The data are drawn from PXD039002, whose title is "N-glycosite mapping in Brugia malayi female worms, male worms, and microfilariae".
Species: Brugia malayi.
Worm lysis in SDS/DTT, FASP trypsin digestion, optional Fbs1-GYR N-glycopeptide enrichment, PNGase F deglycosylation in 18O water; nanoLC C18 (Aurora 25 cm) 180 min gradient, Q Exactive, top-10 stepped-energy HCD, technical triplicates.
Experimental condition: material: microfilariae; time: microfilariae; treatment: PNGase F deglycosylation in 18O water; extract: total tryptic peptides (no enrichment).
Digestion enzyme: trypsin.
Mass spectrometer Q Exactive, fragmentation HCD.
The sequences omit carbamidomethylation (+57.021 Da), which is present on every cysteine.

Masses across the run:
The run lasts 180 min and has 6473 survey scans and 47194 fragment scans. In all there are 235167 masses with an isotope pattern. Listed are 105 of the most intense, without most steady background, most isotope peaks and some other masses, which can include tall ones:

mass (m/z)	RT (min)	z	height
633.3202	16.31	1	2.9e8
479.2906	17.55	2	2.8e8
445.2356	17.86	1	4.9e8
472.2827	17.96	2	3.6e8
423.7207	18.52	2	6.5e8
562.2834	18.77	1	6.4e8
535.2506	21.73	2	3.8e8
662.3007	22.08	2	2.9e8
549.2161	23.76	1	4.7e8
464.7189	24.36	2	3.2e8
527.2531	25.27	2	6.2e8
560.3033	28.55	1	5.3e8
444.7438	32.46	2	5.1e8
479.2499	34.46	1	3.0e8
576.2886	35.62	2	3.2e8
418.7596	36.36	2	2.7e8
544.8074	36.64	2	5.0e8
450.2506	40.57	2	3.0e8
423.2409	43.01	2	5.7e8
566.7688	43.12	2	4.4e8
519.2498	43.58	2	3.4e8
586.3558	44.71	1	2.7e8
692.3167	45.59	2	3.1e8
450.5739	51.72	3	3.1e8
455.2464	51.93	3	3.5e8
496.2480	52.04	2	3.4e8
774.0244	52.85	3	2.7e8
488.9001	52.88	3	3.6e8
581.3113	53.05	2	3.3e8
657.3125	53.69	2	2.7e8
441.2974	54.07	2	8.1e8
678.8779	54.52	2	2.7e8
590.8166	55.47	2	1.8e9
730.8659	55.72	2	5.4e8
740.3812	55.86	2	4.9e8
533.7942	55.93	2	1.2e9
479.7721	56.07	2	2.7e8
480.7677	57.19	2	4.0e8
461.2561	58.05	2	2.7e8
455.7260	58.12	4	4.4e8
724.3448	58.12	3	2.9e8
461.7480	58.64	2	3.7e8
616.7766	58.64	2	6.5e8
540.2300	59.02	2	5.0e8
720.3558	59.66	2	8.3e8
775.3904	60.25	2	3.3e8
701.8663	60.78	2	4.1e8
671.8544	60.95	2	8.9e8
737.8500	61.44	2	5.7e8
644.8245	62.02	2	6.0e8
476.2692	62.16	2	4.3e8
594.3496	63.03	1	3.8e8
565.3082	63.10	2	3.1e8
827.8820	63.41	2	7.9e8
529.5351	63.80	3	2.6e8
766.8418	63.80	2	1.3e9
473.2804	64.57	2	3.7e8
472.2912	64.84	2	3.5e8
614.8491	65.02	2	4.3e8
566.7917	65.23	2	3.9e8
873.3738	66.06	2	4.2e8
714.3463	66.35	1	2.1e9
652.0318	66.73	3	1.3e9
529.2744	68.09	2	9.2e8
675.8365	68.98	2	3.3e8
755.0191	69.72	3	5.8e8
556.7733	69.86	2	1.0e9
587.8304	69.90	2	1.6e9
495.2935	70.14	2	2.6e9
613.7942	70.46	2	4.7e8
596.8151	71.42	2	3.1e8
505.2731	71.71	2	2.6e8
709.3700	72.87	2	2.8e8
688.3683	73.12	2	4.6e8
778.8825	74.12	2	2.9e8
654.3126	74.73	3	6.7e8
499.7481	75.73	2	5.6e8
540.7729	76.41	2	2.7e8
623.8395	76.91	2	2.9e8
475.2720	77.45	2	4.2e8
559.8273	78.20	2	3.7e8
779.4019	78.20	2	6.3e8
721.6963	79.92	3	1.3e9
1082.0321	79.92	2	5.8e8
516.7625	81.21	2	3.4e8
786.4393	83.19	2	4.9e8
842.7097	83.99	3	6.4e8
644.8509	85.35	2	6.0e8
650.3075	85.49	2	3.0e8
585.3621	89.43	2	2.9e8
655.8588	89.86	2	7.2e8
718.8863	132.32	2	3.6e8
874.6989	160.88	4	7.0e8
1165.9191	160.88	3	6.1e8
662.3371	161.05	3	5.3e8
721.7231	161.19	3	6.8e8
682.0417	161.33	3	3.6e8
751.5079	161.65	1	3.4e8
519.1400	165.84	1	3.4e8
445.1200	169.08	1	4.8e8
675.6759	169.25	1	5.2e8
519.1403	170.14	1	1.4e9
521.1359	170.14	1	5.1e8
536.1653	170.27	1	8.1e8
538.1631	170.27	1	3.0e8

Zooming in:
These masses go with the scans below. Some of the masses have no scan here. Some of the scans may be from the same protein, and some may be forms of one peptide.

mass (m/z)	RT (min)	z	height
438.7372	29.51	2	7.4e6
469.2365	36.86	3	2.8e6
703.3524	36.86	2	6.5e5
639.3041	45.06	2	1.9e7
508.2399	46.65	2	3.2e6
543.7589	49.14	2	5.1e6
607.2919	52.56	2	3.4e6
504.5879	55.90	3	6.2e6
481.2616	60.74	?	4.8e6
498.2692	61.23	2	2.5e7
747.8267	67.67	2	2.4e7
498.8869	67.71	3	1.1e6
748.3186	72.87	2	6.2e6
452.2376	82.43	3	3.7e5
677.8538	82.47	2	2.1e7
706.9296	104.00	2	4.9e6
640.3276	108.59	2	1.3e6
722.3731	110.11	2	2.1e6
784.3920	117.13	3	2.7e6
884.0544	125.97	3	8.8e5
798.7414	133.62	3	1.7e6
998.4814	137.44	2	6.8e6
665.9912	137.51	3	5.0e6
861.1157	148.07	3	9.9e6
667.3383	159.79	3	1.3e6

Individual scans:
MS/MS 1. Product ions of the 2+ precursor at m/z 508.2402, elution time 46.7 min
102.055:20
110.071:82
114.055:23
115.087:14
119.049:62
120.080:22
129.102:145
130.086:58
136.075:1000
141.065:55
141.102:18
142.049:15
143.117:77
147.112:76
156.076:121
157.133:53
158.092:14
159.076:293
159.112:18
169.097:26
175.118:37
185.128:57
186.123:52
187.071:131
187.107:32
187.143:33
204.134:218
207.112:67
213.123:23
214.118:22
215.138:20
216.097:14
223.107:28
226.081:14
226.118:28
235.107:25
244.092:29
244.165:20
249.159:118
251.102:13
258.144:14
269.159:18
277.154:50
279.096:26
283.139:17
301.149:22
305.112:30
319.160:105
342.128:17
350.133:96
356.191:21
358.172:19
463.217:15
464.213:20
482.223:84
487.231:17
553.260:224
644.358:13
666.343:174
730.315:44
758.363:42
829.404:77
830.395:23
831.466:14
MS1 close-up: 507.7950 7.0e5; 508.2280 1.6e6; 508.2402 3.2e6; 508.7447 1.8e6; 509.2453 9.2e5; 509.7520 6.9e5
Peak identities: 129.102 = y1-H2O; 130.086 = y1-NH3; 136.075 = imm. Y; 147.112 = y1; 157.133 = internal-LA-CO; 159.076 = a2; 185.128 = internal-LA; 186.123 = y2-H2O; 187.071 = b2; 187.107 = y2-NH3; 204.134 = y2; 207.112 = internal-AY-CO; 235.107 = internal-AY; 249.159 = internal-YL-CO; 251.102 = internal-YD-CO; 277.154 = internal-YL; 279.096 = internal-YD; 301.149 = y3-H2O; 319.160 = y3; 350.133 = b3; 463.217 = b4; 464.213 = y4-H2O; 482.223 = y4; 553.260 = y5; 666.343 = y6; 829.404 = y7
Likeliest peptide: DAYLAYDGK
Confidence in the match: confident, 99%
From: alpha-glucosidase (bma-atgp-1.3, A0A0H5S3T1)

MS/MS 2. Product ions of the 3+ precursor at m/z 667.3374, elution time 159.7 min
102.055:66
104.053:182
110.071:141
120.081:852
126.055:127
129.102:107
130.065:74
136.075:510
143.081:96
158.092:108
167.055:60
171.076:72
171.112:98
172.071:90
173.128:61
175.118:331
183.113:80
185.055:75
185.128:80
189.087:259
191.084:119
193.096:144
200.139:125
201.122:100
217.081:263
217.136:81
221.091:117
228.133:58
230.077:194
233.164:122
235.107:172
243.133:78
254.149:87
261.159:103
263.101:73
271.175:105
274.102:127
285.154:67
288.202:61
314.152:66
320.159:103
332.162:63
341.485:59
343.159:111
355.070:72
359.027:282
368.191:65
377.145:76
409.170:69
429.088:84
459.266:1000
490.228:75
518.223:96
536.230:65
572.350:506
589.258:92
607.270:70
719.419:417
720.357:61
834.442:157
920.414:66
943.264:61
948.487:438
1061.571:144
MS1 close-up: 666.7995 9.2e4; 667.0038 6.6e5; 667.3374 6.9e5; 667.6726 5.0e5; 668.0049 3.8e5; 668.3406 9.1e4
Peak identities: 102.055 = imm. E; 104.053 = imm. M; 120.081 = imm. F; 136.075 = imm. Y; 158.092 = y1-NH3; 171.112 = internal-VA; 172.071 = internal-GN; 173.128 = internal-LS-CO; 175.118 = y1; 183.113 = internal-LS-H2O; 185.128 = internal-AL; 189.087 = a2; 193.096 = internal-GY-CO; 200.139 = internal-IN-CO; 201.122 = internal-LS; 217.081 = b2; 221.091 = internal-GY; 228.133 = internal-IN; 230.077 = internal-ND; 233.164 = internal-FI-CO; 235.107 = internal-DF-CO; 261.159 = internal-FI; 263.101 = internal-DF; 271.175 = y2-NH3; 274.102 = b3; 285.154 = internal-IGN; 288.202 = y2; 314.152 = internal-LSM-H2O; 320.159 = internal-GYV; 332.162 = internal-LSM; 343.159 = internal-IND; 377.145 = internal-NDF; 459.266 = y4; 490.228 = internal-INDF; 518.223 = b5-H2O; 536.230 = b5; 572.350 = y5; 589.258 = b6-H2O; 607.270 = b6; 719.419 = y6; 720.357 = b7; 834.442 = y7; 920.414 = b9-H2O; 948.487 = y8; 1061.571 = y9
Likeliest peptide: SEGYVALSMINDFIGNIR with an M+1 precursor
Confidence in the match: confident, 99%
From: alpha-glucosidase (bma-atgp-1.3, A0A0H5S3T1)

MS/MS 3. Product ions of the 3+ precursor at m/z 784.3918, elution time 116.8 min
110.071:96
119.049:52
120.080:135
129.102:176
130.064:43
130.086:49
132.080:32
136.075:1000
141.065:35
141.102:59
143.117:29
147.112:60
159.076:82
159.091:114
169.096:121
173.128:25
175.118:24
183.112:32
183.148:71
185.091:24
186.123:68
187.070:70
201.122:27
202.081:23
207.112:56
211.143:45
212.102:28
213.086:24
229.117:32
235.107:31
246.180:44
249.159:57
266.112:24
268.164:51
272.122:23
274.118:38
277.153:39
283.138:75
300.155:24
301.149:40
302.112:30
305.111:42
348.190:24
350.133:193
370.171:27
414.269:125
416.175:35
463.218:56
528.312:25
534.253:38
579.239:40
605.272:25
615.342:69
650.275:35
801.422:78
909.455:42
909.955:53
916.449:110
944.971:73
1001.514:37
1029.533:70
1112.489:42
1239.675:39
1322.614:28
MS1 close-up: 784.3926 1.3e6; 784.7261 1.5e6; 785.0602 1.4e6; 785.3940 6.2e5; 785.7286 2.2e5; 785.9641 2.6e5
Compared with scan 1, this peptide measures about 1335.69 Da heavier. Shared peaks include that scan's b2, b3, b4 and y1.
Peak identities: 129.102 = y1-H2O; 130.086 = y1-NH3; 136.075 = imm. Y; 141.102 = internal-PA-CO; 147.112 = y1; 159.076 = a2; 159.091 = imm. W; 169.096 = internal-PA; 183.148 = internal-PI-CO; 185.091 = internal-DP-CO; 186.123 = internal-GK; 187.070 = b2; 201.122 = internal-LD-CO; 202.081 = internal-SN; 207.112 = internal-AY-CO; 211.143 = internal-PI; 212.102 = internal-NP; 213.086 = internal-DP; 229.117 = internal-LD; 235.107 = internal-AY; 246.180 = y2; 249.159 = internal-YL-CO; 268.164 = internal-PAV; 274.118 = internal-WS; 277.153 = internal-YL; 283.138 = internal-NPA; 301.149 = internal-DGK; 302.112 = internal-DW; 348.190 = internal-AYL; 350.133 = b3; 370.171 = internal-SNPA; 414.269 = y4; 416.175 = internal-DGKD; 463.218 = b4; 528.312 = y5; 534.253 = b5; 605.272 = b11^2+; 615.342 = y6; 801.422 = y7; 909.455 = y16^2+; 909.955 = y16^2+ iso1; 916.449 = y8; 944.971 = y17^2+; 1001.514 = y18^2+; 1029.533 = y9; 1112.489 = b10; 1239.675 = y11; 1322.614 = b12
Likeliest peptide: DAYLAYDGKDPILDWSNPAVK
Confidence in the match: confident, 99%
From: alpha-glucosidase (bma-atgp-1.3, A0A0H5S3T1)

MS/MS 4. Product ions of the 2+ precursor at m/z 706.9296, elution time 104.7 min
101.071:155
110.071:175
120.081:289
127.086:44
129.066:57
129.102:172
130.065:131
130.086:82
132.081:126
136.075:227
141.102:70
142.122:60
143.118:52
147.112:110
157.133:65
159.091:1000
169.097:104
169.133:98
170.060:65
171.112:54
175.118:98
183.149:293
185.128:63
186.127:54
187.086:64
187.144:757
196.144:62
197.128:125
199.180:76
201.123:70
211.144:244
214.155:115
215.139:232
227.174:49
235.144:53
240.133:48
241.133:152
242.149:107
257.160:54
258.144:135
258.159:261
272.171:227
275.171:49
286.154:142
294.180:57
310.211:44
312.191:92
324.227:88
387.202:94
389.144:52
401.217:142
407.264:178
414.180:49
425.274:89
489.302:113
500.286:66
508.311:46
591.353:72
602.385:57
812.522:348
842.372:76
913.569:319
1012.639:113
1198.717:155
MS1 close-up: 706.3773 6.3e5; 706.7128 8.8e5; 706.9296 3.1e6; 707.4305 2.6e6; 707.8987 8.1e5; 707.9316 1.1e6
Peak identities: 101.071 = imm. Q; 129.102 = y1-H2O; 130.086 = y1-NH3; 147.112 = y1; 159.091 = imm. W; 183.149 = internal-PI-CO; 187.144 = a2; 197.128 = b2-H2O; 199.180 = internal-II-CO; 201.123 = internal-VT; 211.144 = internal-PI; 214.155 = internal-IQ-CO; 215.139 = b2; 227.174 = internal-II; 242.149 = internal-IQ; 257.160 = y2-H2O; 258.144 = y2-NH3; 258.159 = internal-WV-CO; 275.171 = y2; 286.154 = internal-WV; 294.180 = internal-TPI-H2O; 312.191 = internal-TPI; 324.227 = internal-PII; 387.202 = internal-WVT; 401.217 = b3; 425.274 = internal-TPII; 489.302 = y4; 500.286 = b4; 591.353 = y10-NH3^2+; 602.385 = y5; 812.522 = y7; 913.569 = y8; 1012.639 = y9; 1198.717 = y10
Likeliest peptide: TIWVTPIITIQK
Confidence in the match: confident, 99%
From: alpha-glucosidase (bma-atgp-1.3, A0A0H5S3T1)

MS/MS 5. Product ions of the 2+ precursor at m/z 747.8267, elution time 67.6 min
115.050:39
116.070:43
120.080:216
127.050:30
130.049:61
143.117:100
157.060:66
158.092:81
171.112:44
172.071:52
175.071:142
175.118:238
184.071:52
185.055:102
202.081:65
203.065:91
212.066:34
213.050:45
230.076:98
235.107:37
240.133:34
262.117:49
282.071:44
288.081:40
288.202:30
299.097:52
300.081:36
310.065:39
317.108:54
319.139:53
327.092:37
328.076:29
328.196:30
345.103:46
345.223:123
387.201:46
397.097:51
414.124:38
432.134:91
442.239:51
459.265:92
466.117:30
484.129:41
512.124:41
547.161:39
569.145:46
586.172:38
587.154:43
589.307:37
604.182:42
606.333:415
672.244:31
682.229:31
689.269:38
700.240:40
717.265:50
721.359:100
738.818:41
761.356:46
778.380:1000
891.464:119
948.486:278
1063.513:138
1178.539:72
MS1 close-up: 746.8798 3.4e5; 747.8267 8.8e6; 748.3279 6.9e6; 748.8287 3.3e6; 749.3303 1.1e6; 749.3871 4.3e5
Peak identities: 120.080 = imm. F; 143.117 = internal-GI-CO; 158.092 = y1-NH3; 171.112 = internal-GI; 172.071 = internal-NG; 175.071 = a2; 175.118 = y1; 184.071 = internal-SN-H2O; 185.055 = b2-H2O; 202.081 = internal-SN; 203.065 = b2; 230.076 = internal-ND; 262.117 = internal-FN; 288.081 = internal-DDG; 288.202 = y2; 299.097 = b3-H2O; 300.081 = b3-NH3; 317.108 = b3; 319.139 = internal-FNG; 328.196 = y3-NH3; 345.103 = internal-NDD; 345.223 = y3; 414.124 = b4-H2O; 432.134 = b4; 442.239 = y4-NH3; 459.265 = y4; 547.161 = b5; 586.172 = b6-H2O; 587.154 = b6-NH3; 589.307 = y5-NH3; 604.182 = b6; 606.333 = y5; 689.269 = a7; 700.240 = b7-NH3; 717.265 = b7; 721.359 = y6; 738.818 = precursor-H2O^2+; 761.356 = y7-NH3; 778.380 = y7; 891.464 = y8; 948.486 = y9; 1063.513 = y10; 1178.539 = y11
Likeliest peptide: DSNDDGIGDFNGIR
Confidence in the match: confident, 99%
From: alpha-glucosidase (bma-atgp-1.3, A0A0H5S3T1)

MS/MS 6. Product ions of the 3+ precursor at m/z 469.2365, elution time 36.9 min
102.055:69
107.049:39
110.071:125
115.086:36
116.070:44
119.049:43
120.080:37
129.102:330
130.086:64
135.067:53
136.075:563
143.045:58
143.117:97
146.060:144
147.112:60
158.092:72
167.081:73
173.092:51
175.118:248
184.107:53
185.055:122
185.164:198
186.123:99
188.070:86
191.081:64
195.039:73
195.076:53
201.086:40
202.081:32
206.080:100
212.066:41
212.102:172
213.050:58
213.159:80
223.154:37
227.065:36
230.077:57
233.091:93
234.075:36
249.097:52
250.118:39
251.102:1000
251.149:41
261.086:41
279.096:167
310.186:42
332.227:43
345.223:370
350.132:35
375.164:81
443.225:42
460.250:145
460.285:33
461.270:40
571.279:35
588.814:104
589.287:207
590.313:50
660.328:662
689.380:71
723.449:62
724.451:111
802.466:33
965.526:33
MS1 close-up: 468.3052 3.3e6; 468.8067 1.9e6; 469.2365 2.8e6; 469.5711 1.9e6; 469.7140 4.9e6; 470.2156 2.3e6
Peak identities: 102.055 = imm. E; 129.102 = y1-H2O; 130.086 = y1-NH3; 136.075 = imm. Y; 147.112 = y1; 202.081 = a2; 212.066 = b2-H2O; 213.050 = b2-NH3; 230.077 = b2; 332.227 = y3; 461.270 = y4; 588.814 = y10^2+; 590.313 = y5; 689.380 = y6; 802.466 = y7; 965.526 = y8
Likeliest peptide: DNPNYIVEEGKK
Confidence in the match: confident, 99%
From: alpha-glucosidase (bma-atgp-1.3, A0A0H5S3T1)

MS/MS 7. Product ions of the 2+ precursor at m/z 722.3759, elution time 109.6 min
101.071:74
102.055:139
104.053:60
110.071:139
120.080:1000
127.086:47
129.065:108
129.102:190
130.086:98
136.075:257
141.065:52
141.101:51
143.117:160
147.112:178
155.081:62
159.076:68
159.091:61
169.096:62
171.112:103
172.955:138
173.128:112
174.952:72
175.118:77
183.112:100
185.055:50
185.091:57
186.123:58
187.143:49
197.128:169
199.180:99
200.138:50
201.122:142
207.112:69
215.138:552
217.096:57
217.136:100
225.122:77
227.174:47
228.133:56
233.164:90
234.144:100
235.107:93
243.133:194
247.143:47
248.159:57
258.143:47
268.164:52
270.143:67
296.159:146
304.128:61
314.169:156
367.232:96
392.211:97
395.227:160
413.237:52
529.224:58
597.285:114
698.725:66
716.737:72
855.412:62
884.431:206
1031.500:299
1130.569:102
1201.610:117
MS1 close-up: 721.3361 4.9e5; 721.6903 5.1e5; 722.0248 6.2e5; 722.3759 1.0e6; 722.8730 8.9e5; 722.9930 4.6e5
Peak identities: 102.055 = a1; 120.080 = imm. F; 129.102 = y1-H2O; 130.086 = y1-NH3; 143.117 = internal-AV-CO; 147.112 = y1; 171.112 = internal-AV; 173.128 = internal-SL-CO; 183.112 = internal-SL-H2O; 201.122 = internal-SL; 207.112 = internal-FS-CO; 215.138 = a2; 217.096 = internal-FS-H2O; 225.122 = b2-H2O; 235.107 = internal-FS; 243.133 = b2; 247.143 = internal-VF; 248.159 = y2; 296.159 = b3-H2O; 314.169 = b3; 395.227 = y3; 413.237 = b4; 597.285 = y5; 884.431 = y8; 1031.500 = y9; 1130.569 = y10; 1201.610 = y11
Likeliest peptide: EIAVFSSLSDFTK
Confidence in the match: probable, 90%
From: alpha-glucosidase (bma-atgp-1.3, A0A0H5S3T1)

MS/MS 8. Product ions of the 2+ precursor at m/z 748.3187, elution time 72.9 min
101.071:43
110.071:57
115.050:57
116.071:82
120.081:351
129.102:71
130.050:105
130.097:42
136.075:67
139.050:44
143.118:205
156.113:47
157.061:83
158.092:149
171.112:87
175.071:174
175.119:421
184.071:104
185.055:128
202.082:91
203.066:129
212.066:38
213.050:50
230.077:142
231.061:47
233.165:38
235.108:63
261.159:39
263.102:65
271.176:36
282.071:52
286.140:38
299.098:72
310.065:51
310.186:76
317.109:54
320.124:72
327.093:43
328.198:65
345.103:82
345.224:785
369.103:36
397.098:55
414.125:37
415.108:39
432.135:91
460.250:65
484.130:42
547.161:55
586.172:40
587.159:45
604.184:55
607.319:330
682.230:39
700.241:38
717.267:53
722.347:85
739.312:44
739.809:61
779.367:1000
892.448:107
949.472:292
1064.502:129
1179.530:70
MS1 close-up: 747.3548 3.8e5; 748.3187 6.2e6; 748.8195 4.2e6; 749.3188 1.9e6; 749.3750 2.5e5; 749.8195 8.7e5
Relative to scan 5, this peptide measures about 0.98 Da heavier. The peaks in common include scan 5's b2, b3, b4, b5, b6, b7, y1 and y3. Moved by the same mass: that scan's y4 to 460.250, y5 to 607.319, y6 to 722.347, y7 to 779.367, y8 to 892.448.
Peak identities: 120.081 = imm. F; 143.118 = internal-GI-CO; 158.092 = y1-NH3; 171.112 = internal-GI; 175.071 = a2; 175.119 = y1; 184.071 = internal-SN-H2O; 185.055 = b2-H2O; 202.082 = internal-SN; 203.066 = b2; 230.077 = internal-ND; 231.061 = internal-DD; 235.108 = internal-DF-CO; 263.102 = internal-DF; 271.176 = y2-NH3; 286.140 = internal-DGI; 299.098 = b3-H2O; 317.109 = b3; 320.124 = internal-GDF; 328.198 = y3-NH3; 345.103 = internal-NDD; 345.224 = y3; 414.125 = b4-H2O; 415.108 = b4-NH3; 432.135 = b4; 460.250 = y4; 547.161 = b5; 586.172 = b6-H2O; 587.159 = b6-NH3; 604.184 = b6; 607.319 = y5; 700.241 = b7-NH3; 717.267 = b7; 722.347 = y6; 739.312 = precursor-H2O^2+; 739.809 = precursor-NH3^2+; 779.367 = y7; 892.448 = y8; 949.472 = y9; 1064.502 = y10; 1179.530 = y11
Likeliest peptide: DSNDDGIGDFN[+0.9840]GIR
Confidence in the match: confident, 99%
From: alpha-glucosidase (bma-atgp-1.3, A0A0H5S3T1)

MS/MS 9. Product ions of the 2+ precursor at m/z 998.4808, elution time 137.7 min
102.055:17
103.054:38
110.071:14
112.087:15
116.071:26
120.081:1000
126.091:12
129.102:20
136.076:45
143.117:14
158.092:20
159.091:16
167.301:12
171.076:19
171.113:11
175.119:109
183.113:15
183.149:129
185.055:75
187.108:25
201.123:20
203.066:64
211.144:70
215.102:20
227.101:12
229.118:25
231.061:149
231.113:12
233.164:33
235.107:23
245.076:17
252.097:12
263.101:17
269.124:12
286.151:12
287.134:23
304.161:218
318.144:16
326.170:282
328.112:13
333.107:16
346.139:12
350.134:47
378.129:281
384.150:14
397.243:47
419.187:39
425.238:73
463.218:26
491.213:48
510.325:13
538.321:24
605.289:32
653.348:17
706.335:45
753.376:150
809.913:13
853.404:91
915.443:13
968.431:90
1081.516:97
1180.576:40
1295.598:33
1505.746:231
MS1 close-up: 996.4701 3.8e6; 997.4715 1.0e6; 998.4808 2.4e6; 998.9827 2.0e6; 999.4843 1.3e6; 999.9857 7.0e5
Peak identities: 102.055 = imm. E; 112.087 = imm. R-NH3; 120.081 = imm. F; 158.092 = y1-NH3; 175.119 = y1; 183.149 = internal-IP-CO; 187.108 = internal-SV; 201.123 = internal-LD-CO; 203.066 = a2; 211.144 = internal-IP; 215.102 = internal-DV; 229.118 = internal-LD; 231.061 = b2; 235.107 = internal-DF-CO; 245.076 = internal-DE; 263.101 = internal-DF; 286.151 = y2-H2O; 287.134 = y2-NH3; 304.161 = y2; 326.170 = internal-PLD; 350.134 = a3; 378.129 = b3; 419.187 = y3; 425.238 = internal-PLDV; 463.218 = a4; 491.213 = b4; 538.321 = internal-PLDVI; 605.289 = y5; 653.348 = internal-PLDVID; 706.335 = y6; 753.376 = y13^2+; 809.913 = y14^2+; 853.404 = y7; 915.443 = b8; 968.431 = y8; 1081.516 = y9; 1180.576 = y10; 1295.598 = y11; 1505.746 = y13
Likeliest peptide: DDFIPLDVIDFTSVDER
Confidence in the match: confident, 99%
From: alpha-glucosidase (bma-atgp-1.3, A0A0H5S3T1)

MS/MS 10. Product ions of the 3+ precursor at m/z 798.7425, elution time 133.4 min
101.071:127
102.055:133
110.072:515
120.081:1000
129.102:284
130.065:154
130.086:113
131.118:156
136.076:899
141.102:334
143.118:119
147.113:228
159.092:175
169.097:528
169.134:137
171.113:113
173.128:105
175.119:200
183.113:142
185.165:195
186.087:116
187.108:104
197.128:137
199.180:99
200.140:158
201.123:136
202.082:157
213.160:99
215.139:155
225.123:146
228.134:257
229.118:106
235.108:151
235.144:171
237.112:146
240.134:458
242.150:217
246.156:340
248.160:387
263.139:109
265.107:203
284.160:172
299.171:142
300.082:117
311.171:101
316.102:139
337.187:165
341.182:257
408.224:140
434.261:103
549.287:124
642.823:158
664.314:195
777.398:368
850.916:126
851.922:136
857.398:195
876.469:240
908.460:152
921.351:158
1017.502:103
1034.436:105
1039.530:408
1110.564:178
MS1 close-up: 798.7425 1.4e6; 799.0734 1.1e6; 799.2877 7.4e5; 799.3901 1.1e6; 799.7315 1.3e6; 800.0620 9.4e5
Peak identities: 101.071 = imm. Q; 102.055 = imm. E; 129.102 = y1-H2O; 130.086 = y1-NH3; 136.076 = imm. Y; 147.113 = y1; 225.123 = b2-NH3; 242.150 = b2; 248.160 = y2; 299.171 = internal-NLA; 434.261 = y4; 549.287 = y5; 664.314 = y6; 777.398 = y7; 857.398 = b8; 876.469 = y8; 1039.530 = y9; 1110.564 = y10
Likeliest peptide: LQESDGLNLSNLAYVIDDSVTK
Confidence in the match: confident, 99%
From: alpha-glucosidase (bma-atgp-1.3, A0A0H5S3T1)

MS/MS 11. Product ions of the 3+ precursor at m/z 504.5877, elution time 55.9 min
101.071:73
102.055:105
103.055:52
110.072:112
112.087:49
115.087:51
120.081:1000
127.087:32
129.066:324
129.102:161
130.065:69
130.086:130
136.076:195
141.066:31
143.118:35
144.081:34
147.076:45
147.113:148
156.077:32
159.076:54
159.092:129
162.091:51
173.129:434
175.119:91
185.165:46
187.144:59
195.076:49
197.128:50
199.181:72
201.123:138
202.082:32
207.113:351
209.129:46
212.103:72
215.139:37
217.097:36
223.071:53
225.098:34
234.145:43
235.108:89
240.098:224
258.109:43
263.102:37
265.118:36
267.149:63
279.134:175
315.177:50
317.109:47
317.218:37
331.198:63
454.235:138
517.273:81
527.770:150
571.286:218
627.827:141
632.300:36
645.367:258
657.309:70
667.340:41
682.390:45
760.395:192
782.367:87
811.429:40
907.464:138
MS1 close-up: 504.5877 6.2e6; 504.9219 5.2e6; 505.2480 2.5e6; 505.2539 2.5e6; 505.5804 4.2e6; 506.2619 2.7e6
Peak identities: 101.071 = imm. Q; 102.055 = a1; 112.087 = imm. R-NH3; 120.081 = imm. F; 129.102 = y1-H2O; 130.086 = y1-NH3; 141.066 = internal-GT-H2O; 147.113 = y1; 159.076 = internal-GT; 173.129 = internal-LS-CO; 201.123 = internal-LS; 207.113 = internal-SF-CO; 217.097 = internal-SF-H2O; 234.145 = y2; 235.108 = internal-SF; 240.098 = b2-H2O; 258.109 = b2; 263.102 = internal-FD; 315.177 = internal-GTR; 331.198 = y3; 454.235 = y8^2+; 527.770 = y9^2+; 571.286 = y10^2+; 627.827 = y11^2+; 645.367 = y6; 760.395 = y7; 907.464 = y8
Likeliest peptide: EQLSFFDGTRPSK
Confidence in the match: confident, 99%
From: BMA-TAG-131 (Bma-tag-131, A0A0H5S9P0)

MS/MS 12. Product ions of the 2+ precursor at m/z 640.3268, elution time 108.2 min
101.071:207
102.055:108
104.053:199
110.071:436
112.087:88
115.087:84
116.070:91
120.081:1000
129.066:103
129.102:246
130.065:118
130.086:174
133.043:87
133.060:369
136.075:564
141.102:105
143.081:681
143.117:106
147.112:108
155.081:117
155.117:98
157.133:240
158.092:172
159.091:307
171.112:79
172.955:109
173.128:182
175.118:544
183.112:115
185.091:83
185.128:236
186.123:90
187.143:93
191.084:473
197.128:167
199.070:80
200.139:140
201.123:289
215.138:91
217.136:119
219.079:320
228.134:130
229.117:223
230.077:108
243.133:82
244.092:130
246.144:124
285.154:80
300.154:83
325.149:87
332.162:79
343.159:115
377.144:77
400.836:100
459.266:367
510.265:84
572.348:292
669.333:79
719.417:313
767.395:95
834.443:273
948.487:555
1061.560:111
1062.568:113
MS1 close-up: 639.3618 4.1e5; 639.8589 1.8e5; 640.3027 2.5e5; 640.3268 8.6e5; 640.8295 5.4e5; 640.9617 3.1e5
Peak identities: 104.053 = imm. M; 112.087 = imm. R-NH3; 120.081 = imm. F; 158.092 = y1-NH3; 175.118 = y1; 191.084 = a2; 219.079 = b2; 285.154 = internal-IGN; 332.162 = b3; 343.159 = internal-IND; 377.144 = internal-NDF; 459.266 = y4; 572.348 = y5; 719.417 = y6; 834.443 = y7; 948.487 = y8; 1061.560 = y9; 1062.568 = y9 iso1
Likeliest peptide: SMINDFIGNIR
Confidence in the match: confident, 99%
From: alpha-glucosidase (bma-atgp-1.3, A0A0H5S3T1)

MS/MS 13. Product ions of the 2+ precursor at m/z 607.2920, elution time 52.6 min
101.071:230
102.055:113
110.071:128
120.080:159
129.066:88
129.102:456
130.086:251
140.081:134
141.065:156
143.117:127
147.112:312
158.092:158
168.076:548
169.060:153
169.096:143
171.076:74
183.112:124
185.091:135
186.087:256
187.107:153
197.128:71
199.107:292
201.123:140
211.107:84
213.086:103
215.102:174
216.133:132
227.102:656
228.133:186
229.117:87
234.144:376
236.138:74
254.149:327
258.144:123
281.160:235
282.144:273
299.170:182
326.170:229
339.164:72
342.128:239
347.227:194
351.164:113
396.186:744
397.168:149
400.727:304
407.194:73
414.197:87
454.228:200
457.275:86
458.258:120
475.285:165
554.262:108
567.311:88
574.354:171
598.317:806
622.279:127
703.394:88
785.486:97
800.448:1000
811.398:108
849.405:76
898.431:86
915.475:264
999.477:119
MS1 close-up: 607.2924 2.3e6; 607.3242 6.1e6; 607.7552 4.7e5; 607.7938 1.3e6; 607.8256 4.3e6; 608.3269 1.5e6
Peak identities: 102.055 = imm. E; 120.080 = imm. F; 129.102 = y1-H2O; 130.086 = y1-NH3; 147.112 = y1; 187.107 = a2; 215.102 = b2; 258.144 = y2-H2O; 407.194 = y3; 554.262 = y4; 811.398 = y7; 898.431 = y8; 999.477 = y9
Likeliest peptide: VDTSSAVFMEK
Confidence in the match: probable, 90%
From: BMA-TAG-131 (Bma-tag-131, A0A0H5S9P0)

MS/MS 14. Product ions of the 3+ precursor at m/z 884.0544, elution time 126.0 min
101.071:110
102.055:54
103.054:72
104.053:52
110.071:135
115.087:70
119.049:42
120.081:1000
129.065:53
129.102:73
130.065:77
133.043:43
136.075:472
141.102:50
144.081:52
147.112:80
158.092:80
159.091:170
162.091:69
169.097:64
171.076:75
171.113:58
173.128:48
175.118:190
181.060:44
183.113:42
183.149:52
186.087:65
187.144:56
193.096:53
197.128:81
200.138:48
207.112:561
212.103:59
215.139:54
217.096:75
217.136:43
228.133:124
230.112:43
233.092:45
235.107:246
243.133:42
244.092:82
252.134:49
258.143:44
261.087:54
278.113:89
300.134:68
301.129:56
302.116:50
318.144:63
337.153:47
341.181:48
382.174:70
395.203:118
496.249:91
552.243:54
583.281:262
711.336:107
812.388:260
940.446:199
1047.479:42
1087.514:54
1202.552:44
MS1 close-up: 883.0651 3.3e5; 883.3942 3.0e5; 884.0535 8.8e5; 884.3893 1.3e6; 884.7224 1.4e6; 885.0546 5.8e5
Peak identities: 101.071 = imm. Q; 102.055 = imm. E; 104.053 = imm. M; 120.081 = imm. F; 136.075 = imm. Y; 158.092 = y1-NH3; 175.118 = y1; 200.138 = internal-LN-CO; 207.112 = a2; 212.103 = internal-QT-H2O; 217.096 = b2-H2O; 228.133 = internal-LN; 230.112 = internal-QT; 235.107 = b2; 244.092 = internal-NE; 278.113 = internal-NY; 382.174 = b3; 395.203 = y3; 496.249 = y4; 552.243 = b5-H2O; 583.281 = y5; 711.336 = y6; 812.388 = y7; 940.446 = y8; 1087.514 = y9
Likeliest peptide: SFFSTMLNYNEDNFQTQSTGYR
Confidence in the match: probable, 90%
From: alpha-glucosidase (bma-atgp-1.3, A0A0H5S3T1)

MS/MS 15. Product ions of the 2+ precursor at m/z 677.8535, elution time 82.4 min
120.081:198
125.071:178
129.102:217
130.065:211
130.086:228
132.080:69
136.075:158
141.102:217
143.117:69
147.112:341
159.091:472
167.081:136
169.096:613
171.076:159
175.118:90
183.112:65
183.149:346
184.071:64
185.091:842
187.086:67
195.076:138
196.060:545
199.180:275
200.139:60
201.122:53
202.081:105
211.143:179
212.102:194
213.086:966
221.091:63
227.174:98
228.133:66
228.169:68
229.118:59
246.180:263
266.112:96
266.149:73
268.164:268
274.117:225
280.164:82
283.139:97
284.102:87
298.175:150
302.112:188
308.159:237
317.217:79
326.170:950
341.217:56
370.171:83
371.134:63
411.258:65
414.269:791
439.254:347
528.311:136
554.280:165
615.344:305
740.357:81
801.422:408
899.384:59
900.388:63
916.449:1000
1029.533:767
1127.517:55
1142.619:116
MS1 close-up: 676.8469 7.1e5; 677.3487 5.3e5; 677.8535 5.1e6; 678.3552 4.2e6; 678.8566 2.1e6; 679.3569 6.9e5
Relative to scan 3, this peptide measures about 996.46 Da lighter. Shared peaks include scan 3's y1, y2, y4, y5, y6, y7, y8 and y9.
Peak identities: 129.102 = y1-H2O; 130.086 = y1-NH3; 141.102 = internal-PA-CO; 147.112 = y1; 159.091 = imm. W; 169.096 = internal-PA; 183.149 = internal-PI-CO; 184.071 = internal-SN-H2O; 185.091 = a2; 195.076 = b2-H2O; 199.180 = internal-IL-CO; 201.122 = internal-LD-CO; 202.081 = internal-SN; 211.143 = internal-PI; 212.102 = internal-NP; 213.086 = b2; 227.174 = internal-IL; 228.169 = y2-H2O; 229.118 = internal-LD; 246.180 = y2; 268.164 = internal-PAV; 274.117 = internal-WS; 283.139 = internal-NPA; 298.175 = a3; 302.112 = internal-DW; 308.159 = b3-H2O; 317.217 = y3; 326.170 = b3; 370.171 = internal-SNPA; 411.258 = a4; 414.269 = y4; 439.254 = b4; 528.311 = y5; 554.280 = b5; 615.344 = y6; 740.357 = b6; 801.422 = y7; 916.449 = y8; 1029.533 = y9; 1142.619 = y10
Likeliest peptide: DPILDWSNPAVK
Confidence in the match: confident, 99%
From: alpha-glucosidase (bma-atgp-1.3, A0A0H5S3T1)

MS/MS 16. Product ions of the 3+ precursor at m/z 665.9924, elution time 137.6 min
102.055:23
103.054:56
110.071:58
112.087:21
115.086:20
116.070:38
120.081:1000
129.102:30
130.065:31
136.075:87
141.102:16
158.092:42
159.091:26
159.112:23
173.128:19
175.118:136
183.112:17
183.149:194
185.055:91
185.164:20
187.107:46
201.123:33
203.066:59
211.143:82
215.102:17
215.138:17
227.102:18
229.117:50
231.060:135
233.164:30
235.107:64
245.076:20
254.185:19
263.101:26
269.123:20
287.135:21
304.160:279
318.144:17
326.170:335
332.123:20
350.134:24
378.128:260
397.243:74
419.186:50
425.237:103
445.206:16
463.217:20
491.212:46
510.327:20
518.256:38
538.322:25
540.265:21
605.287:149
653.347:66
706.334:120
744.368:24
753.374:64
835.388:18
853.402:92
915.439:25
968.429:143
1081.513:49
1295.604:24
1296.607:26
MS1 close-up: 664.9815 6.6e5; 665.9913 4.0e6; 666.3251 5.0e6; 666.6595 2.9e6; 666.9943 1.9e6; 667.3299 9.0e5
Same neutral mass as scan 9, in a different charge state and at about the same time. Shared peaks include that scan's y3, y5, y6, y7, y8, y9, y11 and y13^2+.
Peak identities: 102.055 = imm. E; 112.087 = imm. R-NH3; 120.081 = imm. F; 158.092 = y1-NH3; 159.112 = internal-SV-CO; 175.118 = y1; 183.149 = internal-IP-CO; 187.107 = internal-SV; 201.123 = internal-LD-CO; 203.066 = a2; 211.143 = internal-IP; 215.102 = internal-DV; 229.117 = internal-LD; 231.060 = b2; 235.107 = internal-DF-CO; 245.076 = internal-DE; 263.101 = internal-DF; 287.135 = y2-NH3; 304.160 = y2; 326.170 = internal-PLD; 350.134 = a3; 378.128 = b3; 419.186 = y3; 425.237 = internal-PLDV; 463.217 = a4; 491.212 = b4; 518.256 = y4; 538.322 = internal-PLDVI; 605.287 = y5; 653.347 = internal-PLDVID; 706.334 = y6; 744.368 = y13-H2O^2+; 753.374 = y13^2+; 835.388 = y7-H2O; 853.402 = y7; 915.439 = b8; 968.429 = y8; 1081.513 = y9; 1295.604 = y11; 1296.607 = y11 iso1
Likeliest peptide: DDFIPLDVIDFTSVDER
Confidence in the match: confident, 99%
From: alpha-glucosidase (bma-atgp-1.3, A0A0H5S3T1)

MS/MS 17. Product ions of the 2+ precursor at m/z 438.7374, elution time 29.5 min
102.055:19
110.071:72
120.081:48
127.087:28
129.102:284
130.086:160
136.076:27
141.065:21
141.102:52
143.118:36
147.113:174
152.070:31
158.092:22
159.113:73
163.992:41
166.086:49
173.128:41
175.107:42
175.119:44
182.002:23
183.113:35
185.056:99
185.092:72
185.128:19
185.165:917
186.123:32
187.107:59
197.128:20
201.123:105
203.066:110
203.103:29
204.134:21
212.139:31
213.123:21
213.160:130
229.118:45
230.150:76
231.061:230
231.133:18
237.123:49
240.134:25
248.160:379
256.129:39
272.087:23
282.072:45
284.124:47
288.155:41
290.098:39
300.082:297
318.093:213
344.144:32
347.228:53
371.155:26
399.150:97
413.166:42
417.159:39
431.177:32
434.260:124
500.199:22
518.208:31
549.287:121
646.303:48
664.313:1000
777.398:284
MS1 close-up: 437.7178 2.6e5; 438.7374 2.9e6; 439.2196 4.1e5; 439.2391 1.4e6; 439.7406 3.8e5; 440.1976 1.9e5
Compared with scan 10, the neutral mass is about 1517.75 Da lighter. Recurring here: that scan's y1, y2, y4, y5, y6 and y7.
Peak identities: 129.102 = y1-H2O; 130.086 = y1-NH3; 147.113 = y1; 159.113 = internal-SV-CO; 173.128 = internal-VT-CO; 183.113 = internal-VT-H2O; 185.056 = internal-DS-H2O; 185.165 = a2; 187.107 = internal-SV; 201.123 = internal-VT; 203.066 = internal-DS; 213.160 = b2; 229.118 = internal-ID; 230.150 = y2-H2O; 231.061 = internal-DD; 231.133 = y2-NH3; 248.160 = y2; 288.155 = internal-SVT; 300.082 = internal-DDS-H2O; 318.093 = internal-DDS; 344.144 = internal-IDD; 347.228 = y3; 417.159 = internal-DDSV; 431.177 = internal-IDDS; 434.260 = y4; 549.287 = y5; 646.303 = y6-H2O; 664.313 = y6; 777.398 = y7
Likeliest peptide: VIDDSVTK
Confidence in the match: confident, 99%
From: alpha-glucosidase (bma-atgp-1.3, A0A0H5S3T1)

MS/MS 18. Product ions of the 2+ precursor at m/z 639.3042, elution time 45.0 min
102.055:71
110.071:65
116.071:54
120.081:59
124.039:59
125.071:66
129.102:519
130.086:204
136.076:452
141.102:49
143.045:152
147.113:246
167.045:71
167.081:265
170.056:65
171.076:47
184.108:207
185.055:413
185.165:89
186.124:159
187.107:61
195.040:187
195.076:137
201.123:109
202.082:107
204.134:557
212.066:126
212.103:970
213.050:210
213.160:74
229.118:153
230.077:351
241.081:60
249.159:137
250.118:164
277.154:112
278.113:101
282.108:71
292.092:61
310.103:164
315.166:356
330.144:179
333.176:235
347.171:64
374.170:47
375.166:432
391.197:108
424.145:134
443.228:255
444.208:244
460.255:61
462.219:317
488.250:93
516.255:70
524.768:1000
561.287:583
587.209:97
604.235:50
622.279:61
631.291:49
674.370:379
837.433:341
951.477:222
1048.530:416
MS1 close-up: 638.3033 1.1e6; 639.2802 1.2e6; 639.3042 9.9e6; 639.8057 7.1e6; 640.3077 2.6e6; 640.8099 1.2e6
Against scan 6, the neutral mass is about 128.09 Da lighter. Shared peaks include that scan's b2 and y1. Shifted by that mass: that scan's y3 to 204.134 (y2 here), y4 to 333.176 (y3 here), y5 to 462.219 (y4 here), y6 to 561.287 (y5 here), y7 to 674.370 (y6 here).
Peak identities: 102.055 = imm. E; 129.102 = y1-H2O; 130.086 = y1-NH3; 136.076 = imm. Y; 147.113 = y1; 184.108 = internal-NP-CO; 185.165 = internal-IV-CO; 186.124 = y2-H2O; 187.107 = y2-NH3; 201.123 = internal-VE-CO; 202.082 = a2; 204.134 = y2; 212.066 = b2-H2O; 212.103 = internal-NP; 213.050 = b2-NH3; 213.160 = internal-IV; 229.118 = internal-VE; 230.077 = b2; 249.159 = internal-YI-CO; 250.118 = internal-NY-CO; 277.154 = internal-YI; 278.113 = internal-NY; 310.103 = b3-NH3; 315.166 = y3-H2O; 333.176 = y3; 375.166 = internal-PNY; 391.197 = internal-NYI; 424.145 = b4-NH3; 444.208 = y4-H2O; 462.219 = y4; 488.250 = internal-PNYI; 516.255 = y9-NH3^2+; 524.768 = y9^2+; 561.287 = y5; 587.209 = b5-NH3; 604.235 = b5; 674.370 = y6; 837.433 = y7; 951.477 = y8; 1048.530 = y9
Likeliest peptide: DNPNYIVEEGK
Confidence in the match: confident, 99%
From: alpha-glucosidase (bma-atgp-1.3, A0A0H5S3T1)

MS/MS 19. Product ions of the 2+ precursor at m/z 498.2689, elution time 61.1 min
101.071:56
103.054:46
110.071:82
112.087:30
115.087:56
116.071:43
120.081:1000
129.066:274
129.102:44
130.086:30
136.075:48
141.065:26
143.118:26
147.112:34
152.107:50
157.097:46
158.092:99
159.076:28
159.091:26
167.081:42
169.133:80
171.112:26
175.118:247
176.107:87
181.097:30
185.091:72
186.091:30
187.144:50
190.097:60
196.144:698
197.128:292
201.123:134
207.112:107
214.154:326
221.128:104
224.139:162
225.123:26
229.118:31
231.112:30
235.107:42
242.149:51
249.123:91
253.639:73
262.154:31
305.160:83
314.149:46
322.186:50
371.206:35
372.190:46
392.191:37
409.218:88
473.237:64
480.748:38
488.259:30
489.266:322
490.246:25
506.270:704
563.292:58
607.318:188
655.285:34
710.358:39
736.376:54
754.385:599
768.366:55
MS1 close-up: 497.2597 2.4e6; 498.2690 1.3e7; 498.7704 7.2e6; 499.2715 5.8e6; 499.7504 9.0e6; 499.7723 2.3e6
Peak identities: 101.071 = a1; 112.087 = imm. R-NH3; 120.081 = imm. F; 157.097 = internal-PS-CO; 158.092 = y1-NH3; 167.081 = internal-PS-H2O; 175.118 = y1; 185.091 = internal-PS; 207.112 = internal-SF-CO; 214.154 = a2; 221.128 = internal-FT-CO; 224.139 = b2-H2O; 225.123 = b2-NH3; 231.112 = internal-FT-H2O; 235.107 = internal-SF; 242.149 = b2; 249.123 = internal-FT; 253.639 = y4^2+; 305.160 = y2-NH3; 322.186 = y2; 371.206 = b3-H2O; 372.190 = b3-NH3; 392.191 = y3-NH3; 409.218 = y3; 473.237 = b4-NH3; 488.259 = y4-H2O; 489.266 = precursor-H2O^2+; 506.270 = y4; 607.318 = y5; 736.376 = y6-H2O; 754.385 = y6
Likeliest peptide: QIFTPSFR
Confidence in the match: confident, 99%
From: alpha-glucosidase (bma-atgp-1.3, A0A0H5S3T1)

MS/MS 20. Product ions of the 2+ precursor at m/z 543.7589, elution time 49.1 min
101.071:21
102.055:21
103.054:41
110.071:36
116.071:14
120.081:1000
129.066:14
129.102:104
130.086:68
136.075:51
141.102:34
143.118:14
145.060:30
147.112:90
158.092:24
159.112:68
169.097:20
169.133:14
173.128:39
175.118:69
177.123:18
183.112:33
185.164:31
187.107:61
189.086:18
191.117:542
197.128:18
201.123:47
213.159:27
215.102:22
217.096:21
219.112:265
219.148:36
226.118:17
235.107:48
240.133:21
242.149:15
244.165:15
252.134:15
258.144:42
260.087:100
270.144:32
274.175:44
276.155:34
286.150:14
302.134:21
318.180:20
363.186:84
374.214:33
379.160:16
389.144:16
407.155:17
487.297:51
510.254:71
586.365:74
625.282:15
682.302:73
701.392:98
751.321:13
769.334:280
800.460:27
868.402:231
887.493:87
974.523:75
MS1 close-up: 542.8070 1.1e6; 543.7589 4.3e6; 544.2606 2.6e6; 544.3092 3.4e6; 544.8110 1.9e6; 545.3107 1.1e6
Peak identities: 102.055 = imm. E; 120.081 = imm. F; 129.102 = y1-H2O; 130.086 = y1-NH3; 145.060 = internal-SG; 147.112 = y1; 159.112 = internal-VS-CO; 169.097 = internal-VS-H2O; 187.107 = internal-VS; 191.117 = a2; 217.096 = internal-FS-H2O; 219.112 = b2; 235.107 = internal-FS; 258.144 = y2-H2O; 260.087 = internal-SGD; 276.155 = y2; 318.180 = b3; 363.186 = y3; 407.155 = internal-SGDF; 510.254 = y4; 625.282 = y5; 682.302 = y6; 751.321 = y7-H2O; 769.334 = y7; 868.402 = y8
Likeliest peptide: AFVSGDFSEK
Confidence in the match: confident, 99%
From: BMA-TAG-131 (Bma-tag-131, A0A0H5S9P0)
Another precursor seems to contribute: ISSVDVIAQR [z=2] - 175.118 = y1; 201.123 = b2; 374.214 = y3; 487.297 = y4; 586.365 = y5; 701.392 = y6; 800.460 = y7; 887.493 = y8; 974.523 = y9

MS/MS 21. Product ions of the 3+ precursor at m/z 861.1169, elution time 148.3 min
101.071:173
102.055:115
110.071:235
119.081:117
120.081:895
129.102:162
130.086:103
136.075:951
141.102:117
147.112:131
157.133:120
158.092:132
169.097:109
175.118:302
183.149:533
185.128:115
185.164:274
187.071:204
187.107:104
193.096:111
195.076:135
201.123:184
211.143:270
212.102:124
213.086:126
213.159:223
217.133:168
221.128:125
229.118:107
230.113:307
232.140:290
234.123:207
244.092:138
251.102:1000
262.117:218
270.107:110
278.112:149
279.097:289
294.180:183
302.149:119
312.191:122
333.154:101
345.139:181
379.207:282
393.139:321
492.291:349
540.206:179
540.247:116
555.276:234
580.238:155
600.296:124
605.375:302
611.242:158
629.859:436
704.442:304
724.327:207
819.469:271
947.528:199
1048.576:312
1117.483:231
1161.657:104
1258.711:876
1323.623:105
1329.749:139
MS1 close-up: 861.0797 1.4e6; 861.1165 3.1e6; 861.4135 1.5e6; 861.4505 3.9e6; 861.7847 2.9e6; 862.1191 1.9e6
Peak identities: 101.071 = imm. Q; 102.055 = imm. E; 120.081 = imm. F; 136.075 = imm. Y; 141.102 = internal-AP-CO; 157.133 = internal-AL-CO; 158.092 = y1-NH3; 169.097 = internal-AP; 175.118 = y1; 183.149 = internal-PL-CO; 185.128 = internal-AL; 185.164 = internal-VI-CO; 187.071 = internal-GE; 211.143 = internal-PL; 212.102 = internal-TQ-H2O; 213.159 = internal-VI; 230.113 = internal-TQ; 232.140 = y2; 234.123 = internal-NF-CO; 244.092 = internal-QD; 251.102 = a2; 262.117 = internal-NF; 278.112 = internal-YN; 279.097 = b2; 294.180 = internal-PLT-H2O; 312.191 = internal-PLT; 333.154 = internal-NFA; 345.139 = internal-TQD; 379.207 = y3; 393.139 = b3; 492.291 = y4; 540.206 = b4; 555.276 = internal-PLTQD; 605.375 = y5; 611.242 = b5; 629.859 = y11^2+; 704.442 = y6; 724.327 = b6; 819.469 = y7; 947.528 = y8; 1048.576 = y9; 1161.657 = y10; 1258.711 = y11; 1323.623 = b12; 1329.749 = y12
Likeliest peptide: DYNFALGETQLAPLTQDVILFGR
Confidence in the match: confident, 99%
From: alpha-glucosidase (bma-atgp-1.3, A0A0H5S3T1)

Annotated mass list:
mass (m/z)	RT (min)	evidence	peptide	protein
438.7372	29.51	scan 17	VIDDSVTK	bma-atgp-1.3
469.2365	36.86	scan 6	DNPNYIVEEGKK	bma-atgp-1.3
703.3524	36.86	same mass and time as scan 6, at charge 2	DNPNYIVEEGKK	bma-atgp-1.3
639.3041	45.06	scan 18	DNPNYIVEEGK	bma-atgp-1.3
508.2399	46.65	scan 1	DAYLAYDGK	bma-atgp-1.3
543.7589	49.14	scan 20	AFVSGDFSEK	Bma-tag-131
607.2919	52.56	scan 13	VDTSSAVFMEK	Bma-tag-131
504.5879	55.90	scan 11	EQLSFFDGTRPSK	Bma-tag-131
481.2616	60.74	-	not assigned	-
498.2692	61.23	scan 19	QIFTPSFR	bma-atgp-1.3
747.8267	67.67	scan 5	DSNDDGIGDFNGIR	bma-atgp-1.3
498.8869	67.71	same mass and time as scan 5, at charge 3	DSNDDGIGDFNGIR	bma-atgp-1.3
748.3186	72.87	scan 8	DSNDDGIGDFN[+0.9840]GIR	bma-atgp-1.3
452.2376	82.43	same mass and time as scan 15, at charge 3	DPILDWSNPAVK	bma-atgp-1.3
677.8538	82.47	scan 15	DPILDWSNPAVK	bma-atgp-1.3
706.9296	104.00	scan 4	TIWVTPIITIQK	bma-atgp-1.3
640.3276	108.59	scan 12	SMINDFIGNIR	bma-atgp-1.3
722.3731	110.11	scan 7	EIAVFSSLSDFTK	bma-atgp-1.3
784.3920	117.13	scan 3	DAYLAYDGKDPILDWSNPAVK	bma-atgp-1.3
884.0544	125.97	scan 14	SFFSTMLNYNEDNFQTQSTGYR	bma-atgp-1.3
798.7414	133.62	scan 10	LQESDGLNLSNLAYVIDDSVTK	bma-atgp-1.3
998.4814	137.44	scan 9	DDFIPLDVIDFTSVDER	bma-atgp-1.3
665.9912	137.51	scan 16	DDFIPLDVIDFTSVDER	bma-atgp-1.3
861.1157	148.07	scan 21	DYNFALGETQLAPLTQDVILFGR	bma-atgp-1.3
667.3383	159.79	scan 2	SEGYVALSMINDFIGNIR with an M+1 precursor	bma-atgp-1.3

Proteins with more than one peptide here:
- Scans 1, 2, 3, 4, 5, 6, 7, 8, 9, 10, 12, 14, 15, 16, 17, 18, 19 and 21: 16 peptides of alpha-glucosidase (bma-atgp-1.3, A0A0H5S3T1). These scans cover residues 130-151, 164-192, 252-284, 317-334, 347-381, 489-510 and 526-548 of its 626 residues.
- Scans 11, 13 and 20: 3 peptides of BMA-TAG-131 (Bma-tag-131, A0A0H5S9P0). These scans cover residues 127-137, 148-160 and 197-206 of its 372 residues.